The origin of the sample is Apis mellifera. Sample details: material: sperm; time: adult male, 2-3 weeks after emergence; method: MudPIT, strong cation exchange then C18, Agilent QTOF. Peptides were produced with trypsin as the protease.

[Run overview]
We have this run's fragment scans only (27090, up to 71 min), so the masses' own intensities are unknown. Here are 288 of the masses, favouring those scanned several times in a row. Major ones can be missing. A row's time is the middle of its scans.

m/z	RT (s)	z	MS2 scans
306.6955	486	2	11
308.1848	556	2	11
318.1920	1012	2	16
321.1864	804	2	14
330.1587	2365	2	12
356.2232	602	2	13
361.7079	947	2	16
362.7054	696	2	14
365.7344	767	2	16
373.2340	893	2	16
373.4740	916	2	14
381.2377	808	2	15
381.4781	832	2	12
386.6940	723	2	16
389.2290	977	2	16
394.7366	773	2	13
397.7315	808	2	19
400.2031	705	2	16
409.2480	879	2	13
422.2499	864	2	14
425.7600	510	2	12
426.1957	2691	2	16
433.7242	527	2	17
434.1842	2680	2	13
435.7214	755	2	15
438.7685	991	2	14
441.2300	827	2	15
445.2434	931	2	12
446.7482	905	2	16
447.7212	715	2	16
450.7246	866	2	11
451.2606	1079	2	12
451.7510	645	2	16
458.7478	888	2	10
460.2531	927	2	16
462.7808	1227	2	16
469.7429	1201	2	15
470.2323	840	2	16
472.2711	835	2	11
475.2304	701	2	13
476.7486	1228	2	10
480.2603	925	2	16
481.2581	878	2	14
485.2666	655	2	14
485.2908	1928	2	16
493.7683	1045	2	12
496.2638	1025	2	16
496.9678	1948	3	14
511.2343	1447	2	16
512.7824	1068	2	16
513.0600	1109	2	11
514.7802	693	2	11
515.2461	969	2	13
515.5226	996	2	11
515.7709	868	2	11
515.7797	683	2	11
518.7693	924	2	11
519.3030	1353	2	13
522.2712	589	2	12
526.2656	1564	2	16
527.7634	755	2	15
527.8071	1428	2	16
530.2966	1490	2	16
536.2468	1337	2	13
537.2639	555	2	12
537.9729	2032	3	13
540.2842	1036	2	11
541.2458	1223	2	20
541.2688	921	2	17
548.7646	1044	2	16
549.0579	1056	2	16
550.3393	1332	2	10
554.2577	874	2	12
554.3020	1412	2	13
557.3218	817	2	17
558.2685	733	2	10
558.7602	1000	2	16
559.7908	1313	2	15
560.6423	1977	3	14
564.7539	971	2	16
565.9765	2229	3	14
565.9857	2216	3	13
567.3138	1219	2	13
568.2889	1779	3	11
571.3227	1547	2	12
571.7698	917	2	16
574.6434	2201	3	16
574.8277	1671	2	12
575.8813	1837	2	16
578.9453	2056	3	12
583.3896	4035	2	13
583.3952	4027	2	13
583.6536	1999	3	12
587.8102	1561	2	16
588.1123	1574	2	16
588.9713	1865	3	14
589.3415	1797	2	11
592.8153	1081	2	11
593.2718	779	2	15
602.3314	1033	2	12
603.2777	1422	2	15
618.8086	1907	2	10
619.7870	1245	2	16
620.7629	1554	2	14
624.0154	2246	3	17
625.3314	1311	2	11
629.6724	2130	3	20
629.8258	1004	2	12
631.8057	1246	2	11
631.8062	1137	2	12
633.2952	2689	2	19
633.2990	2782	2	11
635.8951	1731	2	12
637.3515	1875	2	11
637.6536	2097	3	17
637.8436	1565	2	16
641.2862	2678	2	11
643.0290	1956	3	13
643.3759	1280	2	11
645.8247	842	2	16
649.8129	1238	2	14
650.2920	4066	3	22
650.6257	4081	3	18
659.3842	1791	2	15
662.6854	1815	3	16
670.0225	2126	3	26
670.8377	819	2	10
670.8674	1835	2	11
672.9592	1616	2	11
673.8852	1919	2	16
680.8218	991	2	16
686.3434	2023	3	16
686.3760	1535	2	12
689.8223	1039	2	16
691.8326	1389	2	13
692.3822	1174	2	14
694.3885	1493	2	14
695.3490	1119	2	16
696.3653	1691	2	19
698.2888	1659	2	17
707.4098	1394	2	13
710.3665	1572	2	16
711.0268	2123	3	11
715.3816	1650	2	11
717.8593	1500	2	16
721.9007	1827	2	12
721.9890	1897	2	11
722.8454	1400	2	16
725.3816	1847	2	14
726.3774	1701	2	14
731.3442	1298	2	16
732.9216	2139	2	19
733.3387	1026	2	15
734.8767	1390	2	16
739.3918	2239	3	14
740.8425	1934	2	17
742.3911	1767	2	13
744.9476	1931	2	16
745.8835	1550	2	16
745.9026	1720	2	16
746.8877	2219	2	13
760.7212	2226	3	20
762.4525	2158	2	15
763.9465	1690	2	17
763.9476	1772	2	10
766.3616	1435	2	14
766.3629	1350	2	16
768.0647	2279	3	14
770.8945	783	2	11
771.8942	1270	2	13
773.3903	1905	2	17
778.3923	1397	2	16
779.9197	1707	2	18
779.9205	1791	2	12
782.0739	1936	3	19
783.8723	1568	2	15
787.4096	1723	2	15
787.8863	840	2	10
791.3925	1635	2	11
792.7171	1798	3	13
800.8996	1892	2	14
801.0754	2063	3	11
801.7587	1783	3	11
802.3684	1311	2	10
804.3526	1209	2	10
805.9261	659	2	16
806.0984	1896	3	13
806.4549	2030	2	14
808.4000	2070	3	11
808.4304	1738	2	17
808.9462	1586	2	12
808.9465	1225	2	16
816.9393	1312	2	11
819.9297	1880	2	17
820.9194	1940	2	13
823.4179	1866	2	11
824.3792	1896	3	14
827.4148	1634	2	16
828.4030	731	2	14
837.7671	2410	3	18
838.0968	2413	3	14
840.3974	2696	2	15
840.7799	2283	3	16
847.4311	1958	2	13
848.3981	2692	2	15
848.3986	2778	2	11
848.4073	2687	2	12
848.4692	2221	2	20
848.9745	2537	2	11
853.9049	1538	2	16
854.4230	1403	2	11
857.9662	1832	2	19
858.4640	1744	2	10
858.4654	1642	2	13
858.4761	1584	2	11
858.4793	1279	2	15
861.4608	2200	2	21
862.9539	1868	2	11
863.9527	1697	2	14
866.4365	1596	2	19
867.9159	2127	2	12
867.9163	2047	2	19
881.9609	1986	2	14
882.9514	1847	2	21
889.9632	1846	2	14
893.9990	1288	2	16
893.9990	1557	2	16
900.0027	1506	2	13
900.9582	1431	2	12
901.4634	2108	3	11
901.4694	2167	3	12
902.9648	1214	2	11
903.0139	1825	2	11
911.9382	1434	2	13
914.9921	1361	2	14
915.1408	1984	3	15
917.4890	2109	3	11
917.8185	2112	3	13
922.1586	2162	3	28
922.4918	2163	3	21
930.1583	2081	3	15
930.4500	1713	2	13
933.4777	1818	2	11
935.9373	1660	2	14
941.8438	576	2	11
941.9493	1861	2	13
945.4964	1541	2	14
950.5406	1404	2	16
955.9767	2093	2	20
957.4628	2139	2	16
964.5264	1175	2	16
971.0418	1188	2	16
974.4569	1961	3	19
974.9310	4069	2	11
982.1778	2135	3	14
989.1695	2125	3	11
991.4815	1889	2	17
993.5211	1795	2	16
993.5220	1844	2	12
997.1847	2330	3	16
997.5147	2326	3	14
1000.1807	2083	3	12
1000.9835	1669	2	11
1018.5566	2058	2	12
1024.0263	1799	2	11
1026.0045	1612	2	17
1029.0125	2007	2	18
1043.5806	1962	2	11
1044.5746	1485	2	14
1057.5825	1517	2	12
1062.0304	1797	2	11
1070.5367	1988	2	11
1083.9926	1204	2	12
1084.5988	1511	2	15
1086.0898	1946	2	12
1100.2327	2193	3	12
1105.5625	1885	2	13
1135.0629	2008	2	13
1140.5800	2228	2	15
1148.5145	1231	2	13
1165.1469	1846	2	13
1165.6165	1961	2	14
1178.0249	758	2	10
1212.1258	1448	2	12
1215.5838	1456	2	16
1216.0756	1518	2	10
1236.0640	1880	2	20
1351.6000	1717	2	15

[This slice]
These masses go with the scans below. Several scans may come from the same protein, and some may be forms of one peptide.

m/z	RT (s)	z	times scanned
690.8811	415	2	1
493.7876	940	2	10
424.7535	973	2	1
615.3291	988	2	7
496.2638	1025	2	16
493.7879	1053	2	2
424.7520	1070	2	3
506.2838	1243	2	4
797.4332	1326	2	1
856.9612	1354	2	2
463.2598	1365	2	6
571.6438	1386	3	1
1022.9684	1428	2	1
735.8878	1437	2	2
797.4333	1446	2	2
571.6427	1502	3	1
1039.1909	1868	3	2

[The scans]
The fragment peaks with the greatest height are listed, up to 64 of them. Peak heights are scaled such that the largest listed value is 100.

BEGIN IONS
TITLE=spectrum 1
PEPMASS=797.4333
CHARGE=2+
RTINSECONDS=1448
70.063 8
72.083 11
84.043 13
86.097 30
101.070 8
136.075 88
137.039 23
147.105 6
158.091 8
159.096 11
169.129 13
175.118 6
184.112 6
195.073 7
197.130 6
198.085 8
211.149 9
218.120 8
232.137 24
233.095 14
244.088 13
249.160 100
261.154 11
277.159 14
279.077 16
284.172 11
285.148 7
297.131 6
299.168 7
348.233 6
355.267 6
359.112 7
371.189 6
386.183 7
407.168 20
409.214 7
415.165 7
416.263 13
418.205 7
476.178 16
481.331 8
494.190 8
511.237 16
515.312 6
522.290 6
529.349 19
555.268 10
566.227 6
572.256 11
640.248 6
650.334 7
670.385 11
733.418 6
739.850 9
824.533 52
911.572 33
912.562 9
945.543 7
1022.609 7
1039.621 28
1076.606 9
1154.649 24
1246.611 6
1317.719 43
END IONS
Interpretation: YIYDQSPVVIALGR [very high]
Assignments: 175.118 -> y1; 232.137 -> y2; 416.263 -> y4; 529.349 -> y5; 824.533 -> y8; 911.572 -> y9; 1039.621 -> y10; 1154.649 -> y11; 1317.719 -> y12; 277.159 -> b2; 158.091 -> y1-NH3; 1022.609 -> y10-NH3; 249.160 -> a2; 197.130 -> PV internal; 244.088 -> DQ internal; 494.190 -> YDQS internal; 70.063 -> immonium P; 72.083 -> immonium V; 84.043 -> immonium Q-NH3; 86.097 -> immonium L/I; 101.070 -> immonium Q; 136.075 -> immonium Y; 912.562 -> y9 isotope

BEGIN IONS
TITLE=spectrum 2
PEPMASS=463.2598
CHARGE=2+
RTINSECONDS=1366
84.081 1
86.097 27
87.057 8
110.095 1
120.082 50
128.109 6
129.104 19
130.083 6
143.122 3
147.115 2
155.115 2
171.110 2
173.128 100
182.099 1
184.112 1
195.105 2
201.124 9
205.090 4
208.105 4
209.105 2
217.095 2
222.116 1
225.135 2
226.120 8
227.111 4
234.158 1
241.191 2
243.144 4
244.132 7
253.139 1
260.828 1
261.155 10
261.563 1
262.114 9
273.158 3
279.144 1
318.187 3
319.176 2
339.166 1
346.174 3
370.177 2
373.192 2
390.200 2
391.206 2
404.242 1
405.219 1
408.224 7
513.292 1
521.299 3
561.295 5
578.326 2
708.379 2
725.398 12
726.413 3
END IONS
Interpretation: SIFGIFNK [high]
Assignments: 147.115 -> y1; 261.155 -> y2; 408.224 -> y3; 521.299 -> y4; 578.326 -> y5; 725.398 -> y6; 201.124 -> b2; 405.219 -> b4; 129.104 -> y1-H2O; 130.083 -> y1-NH3; 243.144 -> y2-H2O; 244.132 -> y2-NH3; 391.206 -> y3-NH3; 561.295 -> y5-NH3; 708.379 -> y6-NH3; 173.128 -> a2; 171.110 -> GI internal; 262.114 -> FN internal; 84.081 -> immonium K-NH3; 86.097 -> immonium L/I; 87.057 -> immonium N; 120.082 -> immonium F; 726.413 -> y6 isotope

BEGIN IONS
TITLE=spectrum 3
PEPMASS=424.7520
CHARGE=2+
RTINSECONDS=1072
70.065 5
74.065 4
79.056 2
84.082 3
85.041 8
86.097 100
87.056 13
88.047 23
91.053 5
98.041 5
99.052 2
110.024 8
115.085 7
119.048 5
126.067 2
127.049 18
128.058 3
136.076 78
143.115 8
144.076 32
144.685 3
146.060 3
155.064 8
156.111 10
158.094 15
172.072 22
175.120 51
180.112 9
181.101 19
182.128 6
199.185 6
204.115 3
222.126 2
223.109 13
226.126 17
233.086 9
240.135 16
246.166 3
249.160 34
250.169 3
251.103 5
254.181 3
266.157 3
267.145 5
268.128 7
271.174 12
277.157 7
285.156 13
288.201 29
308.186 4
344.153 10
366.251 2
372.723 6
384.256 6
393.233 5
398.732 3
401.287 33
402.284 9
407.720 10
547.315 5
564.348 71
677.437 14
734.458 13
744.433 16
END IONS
Interpretation: NGLYLLR [very high]
Assignments: 175.120 -> y1; 288.201 -> y2; 401.287 -> y3; 564.348 -> y4; 677.437 -> y5; 734.458 -> y6; 172.072 -> b2; 285.156 -> b3; 158.094 -> y1-NH3; 271.174 -> y2-NH3; 384.256 -> y3-NH3; 267.145 -> b3-H2O; 268.128 -> b3-NH3; 87.056 -> a1; 144.076 -> a2; 249.160 -> LY-CO internal; 277.157 -> LY internal; 86.097 -> immonium L/I; 136.076 -> immonium Y; 402.284 -> y3 isotope

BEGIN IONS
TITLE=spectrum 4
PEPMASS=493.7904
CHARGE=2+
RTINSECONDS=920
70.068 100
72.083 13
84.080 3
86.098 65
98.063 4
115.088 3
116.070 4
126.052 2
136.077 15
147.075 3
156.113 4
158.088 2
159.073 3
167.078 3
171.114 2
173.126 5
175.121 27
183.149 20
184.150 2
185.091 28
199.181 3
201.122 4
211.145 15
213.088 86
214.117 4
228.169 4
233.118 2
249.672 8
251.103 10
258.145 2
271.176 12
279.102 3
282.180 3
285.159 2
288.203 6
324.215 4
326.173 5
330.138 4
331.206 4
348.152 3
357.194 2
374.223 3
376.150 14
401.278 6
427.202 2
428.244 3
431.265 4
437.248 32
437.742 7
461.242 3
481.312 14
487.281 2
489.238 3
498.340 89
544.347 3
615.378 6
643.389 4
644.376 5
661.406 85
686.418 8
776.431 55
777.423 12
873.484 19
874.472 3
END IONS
Interpretation: LPDYPIIR [high]
Assignments: 175.121 -> y1; 288.203 -> y2; 498.340 -> y4; 249.672 -> y4 2+; 661.406 -> y5; 331.206 -> y5 2+; 776.431 -> y6; 873.484 -> y7; 437.248 -> y7 2+; 211.145 -> b2; 326.173 -> b3; 489.238 -> b4; 271.176 -> y2-NH3; 481.312 -> y4-NH3; 644.376 -> y5-NH3; 428.244 -> y7-H2O 2+; 183.149 -> a2; 461.242 -> a4; 185.091 -> PD-CO internal; 213.088 -> PD internal; 251.103 -> DY-CO internal; 279.102 -> DY internal; 376.150 -> PDY internal; 70.068 -> immonium P; 86.098 -> immonium L/I; 136.077 -> immonium Y; 184.150 -> a2 isotope; 437.742 -> y7 2+ isotope; 777.423 -> y6 isotope

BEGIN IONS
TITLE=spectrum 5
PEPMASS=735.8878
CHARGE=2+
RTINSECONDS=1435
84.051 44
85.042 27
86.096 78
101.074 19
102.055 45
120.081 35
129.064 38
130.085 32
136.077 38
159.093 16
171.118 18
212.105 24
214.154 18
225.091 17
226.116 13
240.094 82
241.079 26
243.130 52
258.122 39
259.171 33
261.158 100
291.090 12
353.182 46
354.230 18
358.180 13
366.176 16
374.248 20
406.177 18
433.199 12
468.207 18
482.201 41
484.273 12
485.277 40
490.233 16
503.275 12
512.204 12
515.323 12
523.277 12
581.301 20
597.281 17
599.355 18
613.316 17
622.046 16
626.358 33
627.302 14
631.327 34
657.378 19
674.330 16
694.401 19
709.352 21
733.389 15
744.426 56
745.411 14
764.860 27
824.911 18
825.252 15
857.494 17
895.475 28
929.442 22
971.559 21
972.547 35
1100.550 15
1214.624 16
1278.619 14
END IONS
Interpretation: EQLENILQEIGGK [very high]
Assignments: 261.158 -> y3; 374.248 -> y4; 503.275 -> y5; 631.327 -> y6; 744.426 -> y7; 857.494 -> y8; 971.559 -> y9; 130.085 -> y1-NH3; 485.277 -> y5-H2O; 613.316 -> y6-H2O; 240.094 -> b2-H2O; 241.079 -> b2-NH3; 353.182 -> b3-H2O; 709.352 -> b6-H2O; 102.055 -> a1; 484.273 -> ILQE internal; 86.096 -> immonium L/I; 101.074 -> immonium Q

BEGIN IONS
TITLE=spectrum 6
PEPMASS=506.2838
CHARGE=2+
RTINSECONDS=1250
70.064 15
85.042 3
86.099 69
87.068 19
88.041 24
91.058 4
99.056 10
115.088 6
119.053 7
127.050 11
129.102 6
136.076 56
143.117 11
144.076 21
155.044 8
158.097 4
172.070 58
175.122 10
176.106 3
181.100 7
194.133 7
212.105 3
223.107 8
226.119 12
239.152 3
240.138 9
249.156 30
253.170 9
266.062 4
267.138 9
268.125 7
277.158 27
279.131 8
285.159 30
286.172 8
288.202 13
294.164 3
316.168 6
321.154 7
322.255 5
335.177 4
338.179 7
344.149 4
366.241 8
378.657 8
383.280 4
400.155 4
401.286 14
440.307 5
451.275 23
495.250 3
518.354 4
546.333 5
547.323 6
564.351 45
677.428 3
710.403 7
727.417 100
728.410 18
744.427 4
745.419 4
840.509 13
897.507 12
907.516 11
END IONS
Against scan 3, this peptide measures about 163.06 Da heavier. Recurring here: scan 3's b2 and b3. Moved by the same mass: that scan's y1 to 338.179 (y2 here), y2 to 451.275 (y3 here), y3 to 564.351 (y4 here), y4 to 727.417 (y5 here), y5 to 840.509 (y6 here).
Interpretation: NGLYLLRY [very high]
Assignments: 338.179 -> y2; 451.275 -> y3; 564.351 -> y4; 727.417 -> y5; 840.509 -> y6; 897.507 -> y7; 172.070 -> b2; 285.159 -> b3; 321.154 -> y2-NH3; 546.333 -> y4-H2O; 547.323 -> y4-NH3; 710.403 -> y5-NH3; 155.044 -> b2-NH3; 267.138 -> b3-H2O; 268.125 -> b3-NH3; 144.076 -> a2; 249.156 -> LY-CO internal; 277.158 -> LY internal; 383.280 -> LLR internal; 86.099 -> immonium L/I; 136.076 -> immonium Y; 728.410 -> y5 isotope

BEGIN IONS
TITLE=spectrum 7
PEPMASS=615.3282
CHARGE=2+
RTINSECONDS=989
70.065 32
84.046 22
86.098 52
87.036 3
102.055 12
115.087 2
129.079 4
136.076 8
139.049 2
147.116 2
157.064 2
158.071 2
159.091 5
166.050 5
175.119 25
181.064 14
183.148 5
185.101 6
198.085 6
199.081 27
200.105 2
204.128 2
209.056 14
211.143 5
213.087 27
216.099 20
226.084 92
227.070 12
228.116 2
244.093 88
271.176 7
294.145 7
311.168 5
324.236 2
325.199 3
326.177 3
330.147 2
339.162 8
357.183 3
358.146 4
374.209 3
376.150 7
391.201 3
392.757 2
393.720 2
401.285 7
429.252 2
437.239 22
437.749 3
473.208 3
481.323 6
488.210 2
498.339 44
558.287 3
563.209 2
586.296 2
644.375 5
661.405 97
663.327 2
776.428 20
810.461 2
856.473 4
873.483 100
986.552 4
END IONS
Relative to scan 4, the neutral mass is about 243.08 Da heavier. Shared peaks include scan 4's y1, y4, y5, y6, y7 and y7 2+.
Interpretation: ENLPDYPIIR [very high]
Assignments: 175.119 -> y1; 401.285 -> y3; 498.339 -> y4; 661.405 -> y5; 776.428 -> y6; 873.483 -> y7; 437.239 -> y7 2+; 986.552 -> y8; 244.093 -> b2; 357.183 -> b3; 271.176 -> y2-NH3; 481.323 -> y4-NH3; 644.375 -> y5-NH3; 856.473 -> y7-NH3; 226.084 -> b2-H2O; 227.070 -> b2-NH3; 339.162 -> b3-H2O; 102.055 -> a1; 216.099 -> a2; 183.148 -> LP-CO internal; 211.143 -> LP internal; 213.087 -> PD internal; 374.209 -> YPI internal; 376.150 -> PDY internal; 473.208 -> PDYP internal; 70.065 -> immonium P; 84.046 -> immonium E-H2O; 86.098 -> immonium L/I; 136.076 -> immonium Y

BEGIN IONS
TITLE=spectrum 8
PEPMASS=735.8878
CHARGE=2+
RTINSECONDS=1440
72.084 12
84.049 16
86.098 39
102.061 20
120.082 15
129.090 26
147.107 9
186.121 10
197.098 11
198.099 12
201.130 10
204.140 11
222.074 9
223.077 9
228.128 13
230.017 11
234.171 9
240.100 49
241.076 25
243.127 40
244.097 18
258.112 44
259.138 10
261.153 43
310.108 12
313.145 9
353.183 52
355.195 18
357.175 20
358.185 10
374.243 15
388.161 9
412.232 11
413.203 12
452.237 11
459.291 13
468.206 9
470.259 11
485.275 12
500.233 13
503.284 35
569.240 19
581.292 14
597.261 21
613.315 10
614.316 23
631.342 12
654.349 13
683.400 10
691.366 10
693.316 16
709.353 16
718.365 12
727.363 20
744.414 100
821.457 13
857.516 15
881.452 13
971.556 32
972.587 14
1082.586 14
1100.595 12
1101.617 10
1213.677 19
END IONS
The same precursor as scan 5 and at about the same time. The peaks in common include that scan's y3, y4, y5, y6, y7 and y9.
Interpretation: EQLENILQEIGGK [very high]
Assignments: 204.140 -> y2; 261.153 -> y3; 374.243 -> y4; 503.284 -> y5; 631.342 -> y6; 744.414 -> y7; 857.516 -> y8; 971.556 -> y9; 1100.595 -> y10; 1213.677 -> y11; 258.112 -> b2; 500.233 -> b4; 727.363 -> b6; 186.121 -> y2-H2O; 485.275 -> y5-H2O; 613.315 -> y6-H2O; 614.316 -> y6-NH3; 1082.586 -> y10-H2O; 240.100 -> b2-H2O; 241.076 -> b2-NH3; 353.183 -> b3-H2O; 597.261 -> b5-NH3; 709.353 -> b6-H2O; 244.097 -> EN internal; 357.175 -> LEN internal; 470.259 -> LENI internal; 86.098 -> immonium L/I; 1101.617 -> y10 isotope

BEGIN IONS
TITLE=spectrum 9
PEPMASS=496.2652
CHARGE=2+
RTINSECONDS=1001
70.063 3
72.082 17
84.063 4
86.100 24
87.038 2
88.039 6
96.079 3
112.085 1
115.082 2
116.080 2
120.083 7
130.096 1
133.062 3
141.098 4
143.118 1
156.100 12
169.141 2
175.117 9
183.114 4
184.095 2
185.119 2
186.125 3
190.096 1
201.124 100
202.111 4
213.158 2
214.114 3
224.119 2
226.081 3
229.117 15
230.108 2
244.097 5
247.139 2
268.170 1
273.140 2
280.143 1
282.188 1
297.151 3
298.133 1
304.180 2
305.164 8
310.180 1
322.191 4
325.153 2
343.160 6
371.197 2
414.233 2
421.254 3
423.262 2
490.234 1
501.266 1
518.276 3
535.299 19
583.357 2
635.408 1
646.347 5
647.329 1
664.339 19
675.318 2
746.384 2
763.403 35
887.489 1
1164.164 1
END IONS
Interpretation: DIVENVFR [very high]
Assignments: 175.117 -> y1; 322.191 -> y2; 421.254 -> y3; 535.299 -> y4; 664.339 -> y5; 763.403 -> y6; 229.117 -> b2; 304.180 -> y2-H2O; 305.164 -> y2-NH3; 518.276 -> y4-NH3; 746.384 -> y6-NH3; 310.180 -> b3-H2O; 88.039 -> a1; 201.124 -> a2; 186.125 -> NV-CO internal; 213.158 -> IV internal; 214.114 -> NV internal; 247.139 -> VF internal; 325.153 -> VEN-H2O internal; 343.160 -> VEN internal; 490.234 -> ENVF internal; 72.082 -> immonium V; 112.085 -> immonium R-NH3; 120.083 -> immonium F

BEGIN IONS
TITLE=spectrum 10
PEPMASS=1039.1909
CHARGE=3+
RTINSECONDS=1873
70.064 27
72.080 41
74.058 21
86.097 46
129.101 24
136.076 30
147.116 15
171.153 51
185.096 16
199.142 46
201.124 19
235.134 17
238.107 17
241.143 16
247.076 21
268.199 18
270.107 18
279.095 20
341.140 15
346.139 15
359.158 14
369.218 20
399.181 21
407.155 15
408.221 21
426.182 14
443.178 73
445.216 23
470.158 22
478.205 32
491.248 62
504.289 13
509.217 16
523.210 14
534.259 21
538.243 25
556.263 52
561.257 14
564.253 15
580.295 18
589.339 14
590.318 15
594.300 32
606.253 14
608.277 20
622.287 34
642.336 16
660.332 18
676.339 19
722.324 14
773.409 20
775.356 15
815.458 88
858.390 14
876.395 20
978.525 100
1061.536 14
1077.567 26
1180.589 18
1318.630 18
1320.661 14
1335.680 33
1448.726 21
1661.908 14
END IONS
Interpretation: VVMDYLPSIAYQDTALGNSVYPETDIIK [high]
Assignments: 147.116 -> y1; 74.058 -> y1 2+; 589.339 -> y5; 815.458 -> y7; 408.221 -> y7 2+; 978.525 -> y8; 1077.567 -> y9; 1335.680 -> y12; 1448.726 -> y13; 199.142 -> b2; 445.216 -> b4; 608.277 -> b5; 129.101 -> y1-H2O; 1318.630 -> y12-NH3; 171.153 -> a2; 346.139 -> VMD internal; 407.155 -> YQD internal; 443.178 -> PETD internal; 556.263 -> PETDI internal; 660.332 -> PSIAYQ internal; 70.064 -> immonium P; 72.080 -> immonium V; 86.097 -> immonium L/I; 136.076 -> immonium Y

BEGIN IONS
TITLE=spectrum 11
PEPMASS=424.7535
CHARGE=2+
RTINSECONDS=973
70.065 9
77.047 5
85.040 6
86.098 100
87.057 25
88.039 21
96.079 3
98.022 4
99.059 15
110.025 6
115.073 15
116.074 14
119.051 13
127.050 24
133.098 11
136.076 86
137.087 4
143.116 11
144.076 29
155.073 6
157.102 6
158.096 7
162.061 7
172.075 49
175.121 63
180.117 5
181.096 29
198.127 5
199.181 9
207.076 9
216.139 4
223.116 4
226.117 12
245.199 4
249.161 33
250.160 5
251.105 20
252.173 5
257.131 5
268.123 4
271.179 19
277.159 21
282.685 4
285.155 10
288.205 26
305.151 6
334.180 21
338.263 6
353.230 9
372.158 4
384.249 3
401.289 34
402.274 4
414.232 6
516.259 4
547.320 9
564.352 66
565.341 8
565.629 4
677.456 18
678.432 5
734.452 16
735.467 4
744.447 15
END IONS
Same precursor as scan 3, but 2 min earlier. Recurring here: scan 3's b2, b3, y1, y2, y3, y4 and y6.
Interpretation: NGLYLLR [very high]
Assignments: 175.121 -> y1; 288.205 -> y2; 401.289 -> y3; 564.352 -> y4; 282.685 -> y4 2+; 677.456 -> y5; 734.452 -> y6; 172.075 -> b2; 285.155 -> b3; 158.096 -> y1-NH3; 271.179 -> y2-NH3; 384.249 -> y3-NH3; 547.320 -> y4-NH3; 268.123 -> b3-NH3; 87.057 -> a1; 144.076 -> a2; 249.161 -> LY-CO internal; 277.159 -> LY internal; 334.180 -> GLY internal; 86.098 -> immonium L/I; 136.076 -> immonium Y; 250.160 -> LY-CO internal isotope; 735.467 -> y6 isotope

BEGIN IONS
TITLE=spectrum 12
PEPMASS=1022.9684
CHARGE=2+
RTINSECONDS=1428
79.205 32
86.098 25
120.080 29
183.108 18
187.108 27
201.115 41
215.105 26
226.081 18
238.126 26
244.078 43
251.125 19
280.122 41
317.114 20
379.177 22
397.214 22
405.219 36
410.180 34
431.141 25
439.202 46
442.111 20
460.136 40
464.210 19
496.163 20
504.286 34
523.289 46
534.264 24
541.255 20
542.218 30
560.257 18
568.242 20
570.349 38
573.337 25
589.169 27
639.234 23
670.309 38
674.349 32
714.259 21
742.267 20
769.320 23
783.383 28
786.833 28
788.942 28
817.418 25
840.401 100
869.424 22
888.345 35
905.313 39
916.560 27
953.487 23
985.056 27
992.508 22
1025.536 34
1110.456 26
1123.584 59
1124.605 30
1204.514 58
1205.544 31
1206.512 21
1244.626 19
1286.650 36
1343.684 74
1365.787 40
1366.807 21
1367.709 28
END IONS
Interpretation: DDDNELGYVAIGLEGSSYK [very high]
Assignments: 397.214 -> y3; 541.255 -> y5; 670.309 -> y6; 783.383 -> y7; 840.401 -> y8; 953.487 -> y9; 1123.584 -> y11; 1286.650 -> y12; 1343.684 -> y13; 460.136 -> b4; 589.169 -> b5; 1205.544 -> b11; 442.111 -> b4-H2O; 742.267 -> b7-NH3; 905.313 -> b8-NH3; 86.098 -> immonium L/I; 1124.605 -> y11 isotope

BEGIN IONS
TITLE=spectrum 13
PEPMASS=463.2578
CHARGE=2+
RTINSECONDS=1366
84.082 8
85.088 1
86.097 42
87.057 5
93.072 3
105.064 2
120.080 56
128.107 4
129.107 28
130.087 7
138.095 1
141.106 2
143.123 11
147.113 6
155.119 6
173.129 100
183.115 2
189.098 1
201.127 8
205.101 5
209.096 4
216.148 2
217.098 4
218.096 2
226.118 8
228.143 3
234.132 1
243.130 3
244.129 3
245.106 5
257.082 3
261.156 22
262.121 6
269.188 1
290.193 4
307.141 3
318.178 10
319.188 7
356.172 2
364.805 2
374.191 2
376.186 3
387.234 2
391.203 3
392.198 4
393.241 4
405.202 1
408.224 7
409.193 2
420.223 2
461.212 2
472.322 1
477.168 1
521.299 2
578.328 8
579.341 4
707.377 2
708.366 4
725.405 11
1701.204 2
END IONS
The same precursor as scan 2 and at about the same time. Recurring here: that scan's b2, y1, y2, y3, y4, y5 and y6.
Interpretation: SIFGIFNK [very high]
Assignments: 147.113 -> y1; 261.156 -> y2; 408.224 -> y3; 521.299 -> y4; 578.328 -> y5; 725.405 -> y6; 201.127 -> b2; 405.202 -> b4; 130.087 -> y1-NH3; 244.129 -> y2-NH3; 391.203 -> y3-NH3; 708.366 -> y6-NH3; 183.115 -> b2-H2O; 173.129 -> a2; 205.101 -> FG internal; 262.121 -> FN internal; 318.178 -> IFG internal; 84.082 -> immonium K-NH3; 86.097 -> immonium L/I; 87.057 -> immonium N; 120.080 -> immonium F; 85.088 -> immonium K-NH3 isotope; 579.341 -> y5 isotope

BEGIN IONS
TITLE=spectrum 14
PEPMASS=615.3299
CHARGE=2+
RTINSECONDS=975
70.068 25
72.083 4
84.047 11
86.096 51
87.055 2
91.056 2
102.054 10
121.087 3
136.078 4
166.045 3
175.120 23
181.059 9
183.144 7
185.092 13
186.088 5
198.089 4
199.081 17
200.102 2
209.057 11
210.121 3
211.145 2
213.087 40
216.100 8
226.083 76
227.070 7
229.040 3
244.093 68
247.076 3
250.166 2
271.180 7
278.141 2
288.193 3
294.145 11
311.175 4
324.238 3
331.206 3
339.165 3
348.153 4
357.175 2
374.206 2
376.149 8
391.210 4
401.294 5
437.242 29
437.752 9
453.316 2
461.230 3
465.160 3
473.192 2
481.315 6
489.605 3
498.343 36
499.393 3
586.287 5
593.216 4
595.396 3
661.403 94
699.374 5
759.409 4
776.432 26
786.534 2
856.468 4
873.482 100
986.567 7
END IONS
Same precursor as scan 7 and at about the same time. The peaks in common include scan 7's y1, y3, y4, y5, y6, y7, y7 2+ and y8.
Interpretation: ENLPDYPIIR [very high]
Assignments: 175.120 -> y1; 401.294 -> y3; 498.343 -> y4; 661.403 -> y5; 331.206 -> y5 2+; 776.432 -> y6; 873.482 -> y7; 437.242 -> y7 2+; 986.567 -> y8; 244.093 -> b2; 357.175 -> b3; 271.180 -> y2-NH3; 481.315 -> y4-NH3; 759.409 -> y6-NH3; 856.468 -> y7-NH3; 226.083 -> b2-H2O; 227.070 -> b2-NH3; 339.165 -> b3-H2O; 102.054 -> a1; 216.100 -> a2; 185.092 -> PD-CO internal; 211.145 -> LP internal; 213.087 -> PD internal; 374.206 -> YPI internal; 376.149 -> PDY internal; 586.287 -> PDYPI internal; 699.374 -> PDYPII internal; 70.068 -> immonium P; 84.047 -> immonium E-H2O; 86.096 -> immonium L/I; 87.055 -> immonium N; 136.078 -> immonium Y; 437.752 -> y7 2+ isotope

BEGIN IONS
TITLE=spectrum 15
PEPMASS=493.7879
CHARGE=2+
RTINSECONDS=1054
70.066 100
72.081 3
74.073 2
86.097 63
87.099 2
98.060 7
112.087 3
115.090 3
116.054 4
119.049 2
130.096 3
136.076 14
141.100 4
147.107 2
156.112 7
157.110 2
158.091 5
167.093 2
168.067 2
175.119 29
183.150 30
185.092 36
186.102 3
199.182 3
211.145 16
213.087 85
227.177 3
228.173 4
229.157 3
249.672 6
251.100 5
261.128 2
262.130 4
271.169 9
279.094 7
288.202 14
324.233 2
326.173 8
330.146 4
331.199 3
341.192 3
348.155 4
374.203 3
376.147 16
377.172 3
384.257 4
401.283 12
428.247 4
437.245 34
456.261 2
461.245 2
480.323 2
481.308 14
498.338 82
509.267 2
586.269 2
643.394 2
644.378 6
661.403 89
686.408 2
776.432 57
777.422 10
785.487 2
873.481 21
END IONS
Same precursor as scan 4, but 2 min later. The peaks in common include that scan's y2, y4, y4 2+, y5, y5 2+, y6, y7 and y7 2+.
Interpretation: LPDYPIIR [very high]
Assignments: 175.119 -> y1; 288.202 -> y2; 401.283 -> y3; 498.338 -> y4; 249.672 -> y4 2+; 661.403 -> y5; 331.199 -> y5 2+; 776.432 -> y6; 873.481 -> y7; 437.245 -> y7 2+; 211.145 -> b2; 326.173 -> b3; 157.110 -> y1-H2O; 158.091 -> y1-NH3; 384.257 -> y3-NH3; 480.323 -> y4-H2O; 481.308 -> y4-NH3; 644.378 -> y5-NH3; 428.247 -> y7-H2O 2+; 183.150 -> a2; 185.092 -> PD-CO internal; 199.182 -> II-CO internal; 213.087 -> PD internal; 227.177 -> II internal; 251.100 -> DY-CO internal; 261.128 -> YP internal; 279.094 -> DY internal; 374.203 -> YPI internal; 376.147 -> PDY internal; 70.066 -> immonium P; 86.097 -> immonium L/I; 112.087 -> immonium R-NH3; 136.076 -> immonium Y; 87.099 -> immonium L/I isotope; 777.422 -> y6 isotope

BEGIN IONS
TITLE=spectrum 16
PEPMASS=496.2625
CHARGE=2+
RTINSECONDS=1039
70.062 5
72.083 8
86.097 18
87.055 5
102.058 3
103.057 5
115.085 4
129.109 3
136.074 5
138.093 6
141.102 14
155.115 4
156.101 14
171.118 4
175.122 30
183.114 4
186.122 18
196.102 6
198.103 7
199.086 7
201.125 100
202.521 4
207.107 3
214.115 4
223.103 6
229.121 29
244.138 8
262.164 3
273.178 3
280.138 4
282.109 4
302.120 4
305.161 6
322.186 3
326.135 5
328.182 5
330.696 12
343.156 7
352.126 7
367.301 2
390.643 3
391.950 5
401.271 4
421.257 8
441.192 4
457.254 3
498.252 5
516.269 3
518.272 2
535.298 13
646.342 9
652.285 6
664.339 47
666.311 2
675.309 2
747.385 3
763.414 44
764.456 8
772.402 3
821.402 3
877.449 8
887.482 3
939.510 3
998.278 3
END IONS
Same precursor as scan 9. The peaks in common include scan 9's b2, y1, y2, y3, y4, y5 and y6.
Interpretation: DIVENVFR [very high]
Assignments: 175.122 -> y1; 322.186 -> y2; 421.257 -> y3; 535.298 -> y4; 664.339 -> y5; 763.414 -> y6; 229.121 -> b2; 328.182 -> b3; 305.161 -> y2-NH3; 518.272 -> y4-NH3; 646.342 -> y5-H2O; 201.125 -> a2; 186.122 -> NV-CO internal; 214.115 -> NV internal; 343.156 -> VEN internal; 72.083 -> immonium V; 86.097 -> immonium L/I; 87.055 -> immonium N; 102.058 -> immonium E

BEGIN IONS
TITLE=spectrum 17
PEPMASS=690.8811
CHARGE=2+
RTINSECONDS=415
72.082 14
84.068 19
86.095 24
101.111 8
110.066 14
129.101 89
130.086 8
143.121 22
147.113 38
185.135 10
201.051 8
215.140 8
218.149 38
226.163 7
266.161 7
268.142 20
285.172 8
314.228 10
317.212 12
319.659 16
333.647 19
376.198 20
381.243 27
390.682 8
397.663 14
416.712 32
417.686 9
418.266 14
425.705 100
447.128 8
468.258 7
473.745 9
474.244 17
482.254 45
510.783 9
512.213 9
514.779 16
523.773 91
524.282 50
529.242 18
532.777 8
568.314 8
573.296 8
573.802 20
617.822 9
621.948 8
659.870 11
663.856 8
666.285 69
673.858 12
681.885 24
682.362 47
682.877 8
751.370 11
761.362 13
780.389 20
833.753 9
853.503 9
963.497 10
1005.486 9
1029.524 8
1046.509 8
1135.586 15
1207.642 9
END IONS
Interpretation: QREDHIALTVAK [very high]
Assignments: 147.113 -> y1; 218.149 -> y2; 317.212 -> y3; 418.266 -> y4; 285.172 -> b2; 529.242 -> b4; 666.285 -> b5; 425.705 -> b7 2+; 963.497 -> b8; 482.254 -> b8 2+; 532.777 -> b9 2+; 617.822 -> b11 2+; 129.101 -> y1-H2O; 130.086 -> y1-NH3; 268.142 -> b2-NH3; 512.213 -> b4-NH3; 761.362 -> b6-H2O; 416.712 -> b7-H2O 2+; 473.745 -> b8-NH3 2+; 1046.509 -> b9-H2O; 523.773 -> b9-H2O 2+; 524.282 -> b9-NH3 2+; 573.296 -> b10-H2O 2+; 573.802 -> b10-NH3 2+; 681.885 -> prec-H2O 2+; 682.362 -> prec-NH3 2+; 215.140 -> LT internal; 72.082 -> immonium V; 86.095 -> immonium L/I

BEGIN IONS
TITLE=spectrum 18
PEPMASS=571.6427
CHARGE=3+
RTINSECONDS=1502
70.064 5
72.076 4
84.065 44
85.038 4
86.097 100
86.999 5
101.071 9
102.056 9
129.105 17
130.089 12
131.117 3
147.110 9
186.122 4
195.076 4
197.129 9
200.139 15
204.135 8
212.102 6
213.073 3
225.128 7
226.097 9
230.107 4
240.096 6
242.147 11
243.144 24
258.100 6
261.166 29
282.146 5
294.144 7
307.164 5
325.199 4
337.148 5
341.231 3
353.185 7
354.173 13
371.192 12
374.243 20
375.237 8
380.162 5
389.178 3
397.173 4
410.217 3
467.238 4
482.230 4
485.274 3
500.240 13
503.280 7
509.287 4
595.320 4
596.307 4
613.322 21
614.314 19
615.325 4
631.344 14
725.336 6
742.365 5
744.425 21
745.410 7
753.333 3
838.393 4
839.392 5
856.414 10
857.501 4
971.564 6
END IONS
Relative to scan 5, this peptide measures about 242.15 Da heavier. Shared peaks include that scan's y3, y4, y5, y7, y8 and y9.
Interpretation: NKEQLENILQEIGGK [very high]
Assignments: 147.110 -> y1; 204.135 -> y2; 261.166 -> y3; 374.243 -> y4; 503.280 -> y5; 631.344 -> y6; 744.425 -> y7; 857.501 -> y8; 971.564 -> y9; 243.144 -> b2; 500.240 -> b4; 613.322 -> b5; 307.164 -> b5 2+; 742.365 -> b6; 856.414 -> b7; 129.105 -> y1-H2O; 130.089 -> y1-NH3; 186.122 -> y2-H2O; 485.274 -> y5-H2O; 614.314 -> y6-NH3; 225.128 -> b2-H2O; 354.173 -> b3-H2O; 482.230 -> b4-H2O; 595.320 -> b5-H2O; 596.307 -> b5-NH3; 725.336 -> b6-NH3; 838.393 -> b7-H2O; 839.392 -> b7-NH3; 242.147 -> QL internal; 353.185 -> EQL-H2O internal; 371.192 -> EQL internal; 86.097 -> immonium L/I; 101.071 -> immonium Q; 102.056 -> immonium E; 615.325 -> y6-NH3 isotope

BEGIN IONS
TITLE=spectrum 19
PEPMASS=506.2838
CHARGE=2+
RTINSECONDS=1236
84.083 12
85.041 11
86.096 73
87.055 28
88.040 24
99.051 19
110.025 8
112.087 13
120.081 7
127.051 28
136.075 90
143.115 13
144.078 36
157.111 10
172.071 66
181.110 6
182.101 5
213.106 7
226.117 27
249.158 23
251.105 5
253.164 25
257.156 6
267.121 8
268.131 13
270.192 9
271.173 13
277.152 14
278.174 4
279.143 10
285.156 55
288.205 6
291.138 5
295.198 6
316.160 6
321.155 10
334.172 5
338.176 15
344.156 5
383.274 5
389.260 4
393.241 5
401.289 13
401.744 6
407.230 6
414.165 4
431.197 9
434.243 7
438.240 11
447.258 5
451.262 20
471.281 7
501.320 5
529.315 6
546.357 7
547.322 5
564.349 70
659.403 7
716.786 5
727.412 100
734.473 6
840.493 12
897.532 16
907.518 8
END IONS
Same precursor as scan 6 and at about the same time. Shared peaks include that scan's b2, b3, y2, y4, y5 and y6.
Interpretation: NGLYLLRY [very high]
Assignments: 338.176 -> y2; 451.262 -> y3; 564.349 -> y4; 727.412 -> y5; 840.493 -> y6; 897.532 -> y7; 172.071 -> b2; 285.156 -> b3; 321.155 -> y2-NH3; 434.243 -> y3-NH3; 547.322 -> y4-NH3; 268.131 -> b3-NH3; 431.197 -> b4-NH3; 407.230 -> b7-NH3 2+; 87.055 -> a1; 144.078 -> a2; 257.156 -> a3; 249.158 -> LY-CO internal; 270.192 -> LR internal; 277.152 -> LY internal; 334.172 -> GLY internal; 383.274 -> LLR internal; 447.258 -> GLYL internal; 86.096 -> immonium L/I; 112.087 -> immonium R-NH3; 136.075 -> immonium Y

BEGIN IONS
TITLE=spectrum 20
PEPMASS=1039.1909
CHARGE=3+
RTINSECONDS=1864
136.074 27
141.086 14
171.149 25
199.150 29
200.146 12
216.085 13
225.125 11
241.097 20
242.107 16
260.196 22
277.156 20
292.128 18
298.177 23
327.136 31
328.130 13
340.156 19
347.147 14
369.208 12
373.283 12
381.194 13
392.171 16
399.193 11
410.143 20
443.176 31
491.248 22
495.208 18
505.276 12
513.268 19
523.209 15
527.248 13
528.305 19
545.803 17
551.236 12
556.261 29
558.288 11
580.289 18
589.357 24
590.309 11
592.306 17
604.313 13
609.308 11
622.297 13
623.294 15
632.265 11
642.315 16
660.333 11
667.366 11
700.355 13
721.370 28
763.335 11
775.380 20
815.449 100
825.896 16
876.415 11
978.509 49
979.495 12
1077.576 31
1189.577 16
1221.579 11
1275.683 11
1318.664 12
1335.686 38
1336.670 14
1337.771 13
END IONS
Same precursor as scan 10 and at about the same time. Shared peaks include that scan's y7, y8, y9 and y12.
Interpretation: VVMDYLPSIAYQDTALGNSVYPETDIIK [high]
Assignments: 260.196 -> y2; 373.283 -> y3; 589.357 -> y5; 815.449 -> y7; 978.509 -> y8; 1077.576 -> y9; 1335.686 -> y12; 199.150 -> b2; 721.370 -> b6; 1318.664 -> y12-NH3; 1189.577 -> y22-NH3 2+; 171.149 -> a2; 298.177 -> LPS internal; 369.208 -> PSIA internal; 410.143 -> MDY internal; 443.176 -> PETD internal; 556.261 -> PETDI internal; 660.333 -> PSIAYQ internal; 136.074 -> immonium Y; 979.495 -> y8 isotope; 1336.670 -> y12 isotope

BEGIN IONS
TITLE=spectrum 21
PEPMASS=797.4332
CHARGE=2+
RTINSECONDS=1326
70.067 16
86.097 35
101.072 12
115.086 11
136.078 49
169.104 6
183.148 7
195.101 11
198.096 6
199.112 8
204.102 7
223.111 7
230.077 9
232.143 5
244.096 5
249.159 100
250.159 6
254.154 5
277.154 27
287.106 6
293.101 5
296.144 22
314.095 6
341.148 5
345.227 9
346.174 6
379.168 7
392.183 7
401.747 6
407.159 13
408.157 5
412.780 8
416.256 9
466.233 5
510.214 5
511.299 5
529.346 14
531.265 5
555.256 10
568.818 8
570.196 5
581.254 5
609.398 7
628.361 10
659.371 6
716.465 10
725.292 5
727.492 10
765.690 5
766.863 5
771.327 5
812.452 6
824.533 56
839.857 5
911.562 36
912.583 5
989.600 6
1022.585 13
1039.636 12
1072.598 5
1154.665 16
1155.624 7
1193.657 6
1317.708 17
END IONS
The same precursor as scan 1, but 2 min earlier. The peaks in common include scan 1's y2, y4, y5, y8, y9, y10, y11 and y12.
Interpretation: YIYDQSPVVIALGR [very high]
Assignments: 232.143 -> y2; 345.227 -> y3; 416.256 -> y4; 529.346 -> y5; 727.492 -> y7; 824.533 -> y8; 412.780 -> y8 2+; 911.562 -> y9; 1039.636 -> y10; 1154.665 -> y11; 1317.708 -> y12; 659.371 -> y12 2+; 277.154 -> b2; 555.256 -> b4; 1022.585 -> y10-NH3; 511.299 -> y10-H2O 2+; 568.818 -> y11-H2O 2+; 249.159 -> a2; 244.096 -> DQ internal; 392.183 -> IYD internal; 407.159 -> YDQ internal; 70.067 -> immonium P; 86.097 -> immonium L/I; 101.072 -> immonium Q; 136.078 -> immonium Y; 250.159 -> a2 isotope; 408.157 -> YDQ internal isotope

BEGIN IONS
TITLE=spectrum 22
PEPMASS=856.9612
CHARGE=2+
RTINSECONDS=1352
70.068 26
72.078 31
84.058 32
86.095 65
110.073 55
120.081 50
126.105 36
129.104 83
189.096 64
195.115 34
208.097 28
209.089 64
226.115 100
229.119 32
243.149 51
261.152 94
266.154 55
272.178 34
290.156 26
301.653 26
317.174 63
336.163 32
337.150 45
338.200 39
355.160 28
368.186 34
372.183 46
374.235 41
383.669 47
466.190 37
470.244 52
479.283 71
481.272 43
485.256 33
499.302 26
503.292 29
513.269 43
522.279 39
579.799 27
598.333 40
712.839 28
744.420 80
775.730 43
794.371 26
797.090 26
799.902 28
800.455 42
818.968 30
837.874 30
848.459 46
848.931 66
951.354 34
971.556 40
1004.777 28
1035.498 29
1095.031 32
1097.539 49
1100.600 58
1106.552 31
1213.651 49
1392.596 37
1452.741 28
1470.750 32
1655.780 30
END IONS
The same neutral mass as scan 18, in a different charge state, but 2 min earlier. Shared peaks include that scan's b2, y4, y5, y7 and y9.
Interpretation: NKEQLENILQEIGGK [very high]
Assignments: 261.152 -> y3; 374.235 -> y4; 503.292 -> y5; 744.420 -> y7; 971.556 -> y9; 1100.600 -> y10; 1213.651 -> y11; 1470.750 -> y13; 799.902 -> y14 2+; 243.149 -> b2; 372.183 -> b3; 485.256 -> b8 2+; 1452.741 -> b12; 129.104 -> y1-H2O; 598.333 -> y11-H2O 2+; 226.115 -> b2-NH3; 355.160 -> b3-NH3; 848.459 -> prec-NH3 2+; 86.095 -> immonium L/I

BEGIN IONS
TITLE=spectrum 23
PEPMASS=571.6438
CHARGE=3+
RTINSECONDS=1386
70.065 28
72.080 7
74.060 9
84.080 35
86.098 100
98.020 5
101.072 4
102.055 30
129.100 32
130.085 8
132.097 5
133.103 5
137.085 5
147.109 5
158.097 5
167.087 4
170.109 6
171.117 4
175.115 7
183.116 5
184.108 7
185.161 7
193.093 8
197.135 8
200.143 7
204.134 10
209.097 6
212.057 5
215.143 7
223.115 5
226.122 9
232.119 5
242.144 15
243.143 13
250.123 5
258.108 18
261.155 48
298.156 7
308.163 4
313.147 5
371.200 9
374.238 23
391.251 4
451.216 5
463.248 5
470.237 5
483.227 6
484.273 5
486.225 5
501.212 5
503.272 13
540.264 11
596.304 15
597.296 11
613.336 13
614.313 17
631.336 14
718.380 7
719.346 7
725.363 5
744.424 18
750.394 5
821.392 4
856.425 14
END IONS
The same neutral mass as scan 22, in a different charge state. The peaks in common include scan 22's b2, y3, y4 and y7.
Interpretation: NKEQLENILQEIGGK [very high]
Assignments: 147.109 -> y1; 74.060 -> y1 2+; 204.134 -> y2; 261.155 -> y3; 374.238 -> y4; 503.272 -> y5; 631.336 -> y6; 744.424 -> y7; 243.143 -> b2; 613.336 -> b5; 856.425 -> b7; 129.100 -> y1-H2O; 130.085 -> y1-NH3; 614.313 -> y6-NH3; 226.122 -> b2-NH3; 483.227 -> b4-NH3; 596.304 -> b5-NH3; 298.156 -> b5-H2O 2+; 725.363 -> b6-NH3; 597.296 -> b10-NH3 2+; 718.380 -> b12-NH3 2+; 215.143 -> a2; 258.108 -> EQ internal; 484.273 -> ILQE internal; 84.080 -> immonium K-NH3; 86.098 -> immonium L/I; 101.072 -> immonium Q; 102.055 -> immonium E

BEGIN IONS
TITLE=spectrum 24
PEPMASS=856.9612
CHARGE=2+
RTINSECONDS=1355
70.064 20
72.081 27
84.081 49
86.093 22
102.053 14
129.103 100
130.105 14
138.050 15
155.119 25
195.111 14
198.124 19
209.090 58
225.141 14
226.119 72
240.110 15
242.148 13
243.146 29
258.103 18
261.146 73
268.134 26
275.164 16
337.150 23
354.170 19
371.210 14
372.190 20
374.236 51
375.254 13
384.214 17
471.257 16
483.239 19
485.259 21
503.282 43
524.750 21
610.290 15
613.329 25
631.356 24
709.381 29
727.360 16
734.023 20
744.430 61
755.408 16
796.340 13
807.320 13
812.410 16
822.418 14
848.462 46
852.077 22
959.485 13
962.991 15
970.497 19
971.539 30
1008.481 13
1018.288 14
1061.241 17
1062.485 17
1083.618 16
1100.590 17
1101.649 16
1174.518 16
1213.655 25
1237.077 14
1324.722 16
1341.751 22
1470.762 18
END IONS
The same precursor as scan 22 and at about the same time. The peaks in common include that scan's y3, y4, y5, y7, y9, y10, y11 and y13.
Interpretation: NKEQLENILQEIGGK [very high]
Assignments: 261.146 -> y3; 374.236 -> y4; 503.282 -> y5; 631.356 -> y6; 744.430 -> y7; 971.539 -> y9; 1100.590 -> y10; 1213.655 -> y11; 1341.751 -> y12; 1470.762 -> y13; 243.146 -> b2; 372.190 -> b3; 613.329 -> b5; 485.259 -> b8 2+; 755.408 -> b13 2+; 129.103 -> y1-H2O; 1324.722 -> y12-NH3; 727.360 -> y13-NH3 2+; 225.141 -> b2-H2O; 226.119 -> b2-NH3; 354.170 -> b3-H2O; 483.239 -> b4-NH3; 848.462 -> prec-NH3 2+; 242.148 -> QL internal; 84.081 -> immonium K-NH3; 102.053 -> immonium E; 130.105 -> y1-H2O isotope

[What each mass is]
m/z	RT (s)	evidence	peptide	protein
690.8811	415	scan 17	QREDHIALTVAK	Mitochondrial-processing peptidase subunit beta (A0A7M7GJS1)
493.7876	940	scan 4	LPDYPIIR	Mitochondrial-processing peptidase subunit beta (A0A7M7GJS1)
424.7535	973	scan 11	NGLYLLR	Mitochondrial-processing peptidase subunit beta (A0A7M7GJS1)
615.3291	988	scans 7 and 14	ENLPDYPIIR	Mitochondrial-processing peptidase subunit beta (A0A7M7GJS1)
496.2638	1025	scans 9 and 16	DIVENVFR	Mitochondrial-processing peptidase subunit beta (A0A7M7GJS1)
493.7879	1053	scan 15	LPDYPIIR	Mitochondrial-processing peptidase subunit beta (A0A7M7GJS1)
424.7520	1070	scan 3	NGLYLLR	Mitochondrial-processing peptidase subunit beta (A0A7M7GJS1)
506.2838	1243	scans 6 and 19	NGLYLLRY	Mitochondrial-processing peptidase subunit beta (A0A7M7GJS1)
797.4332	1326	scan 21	YIYDQSPVVIALGR	Mitochondrial-processing peptidase subunit beta (A0A7M7GJS1)
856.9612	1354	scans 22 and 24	NKEQLENILQEIGGK	Mitochondrial-processing peptidase subunit beta (A0A7M7GJS1)
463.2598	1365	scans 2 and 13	SIFGIFNK	Mitochondrial-processing peptidase subunit beta (A0A7M7GJS1)
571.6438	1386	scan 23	NKEQLENILQEIGGK	Mitochondrial-processing peptidase subunit beta (A0A7M7GJS1)
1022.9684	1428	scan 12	DDDNELGYVAIGLEGSSYK	Mitochondrial-processing peptidase subunit beta (A0A7M7GJS1)
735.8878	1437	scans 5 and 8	EQLENILQEIGGK	Mitochondrial-processing peptidase subunit beta (A0A7M7GJS1)
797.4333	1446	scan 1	YIYDQSPVVIALGR	Mitochondrial-processing peptidase subunit beta (A0A7M7GJS1)
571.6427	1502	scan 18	NKEQLENILQEIGGK	Mitochondrial-processing peptidase subunit beta (A0A7M7GJS1)
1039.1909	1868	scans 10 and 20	VVMDYLPSIAYQDTALGNSVYPETDIIK	Mitochondrial-processing peptidase subunit beta (A0A7M7GJS1)

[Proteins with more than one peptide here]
- Scans 1, 2, 3, 4, 5, 6, 7, 8, 9, 10, 11, 12, 13, 14, 15, 16, 17, 18, 19, 20, 21, 22, 23 and 24: 12 peptides of Mitochondrial-processing peptidase subunit beta (LOC100579052, A0A7M7GJS1). These scans cover residues 53-67, 130-157, 207-214, 235-265, 370-377, 406-419 and 421-438 of its 438 residues.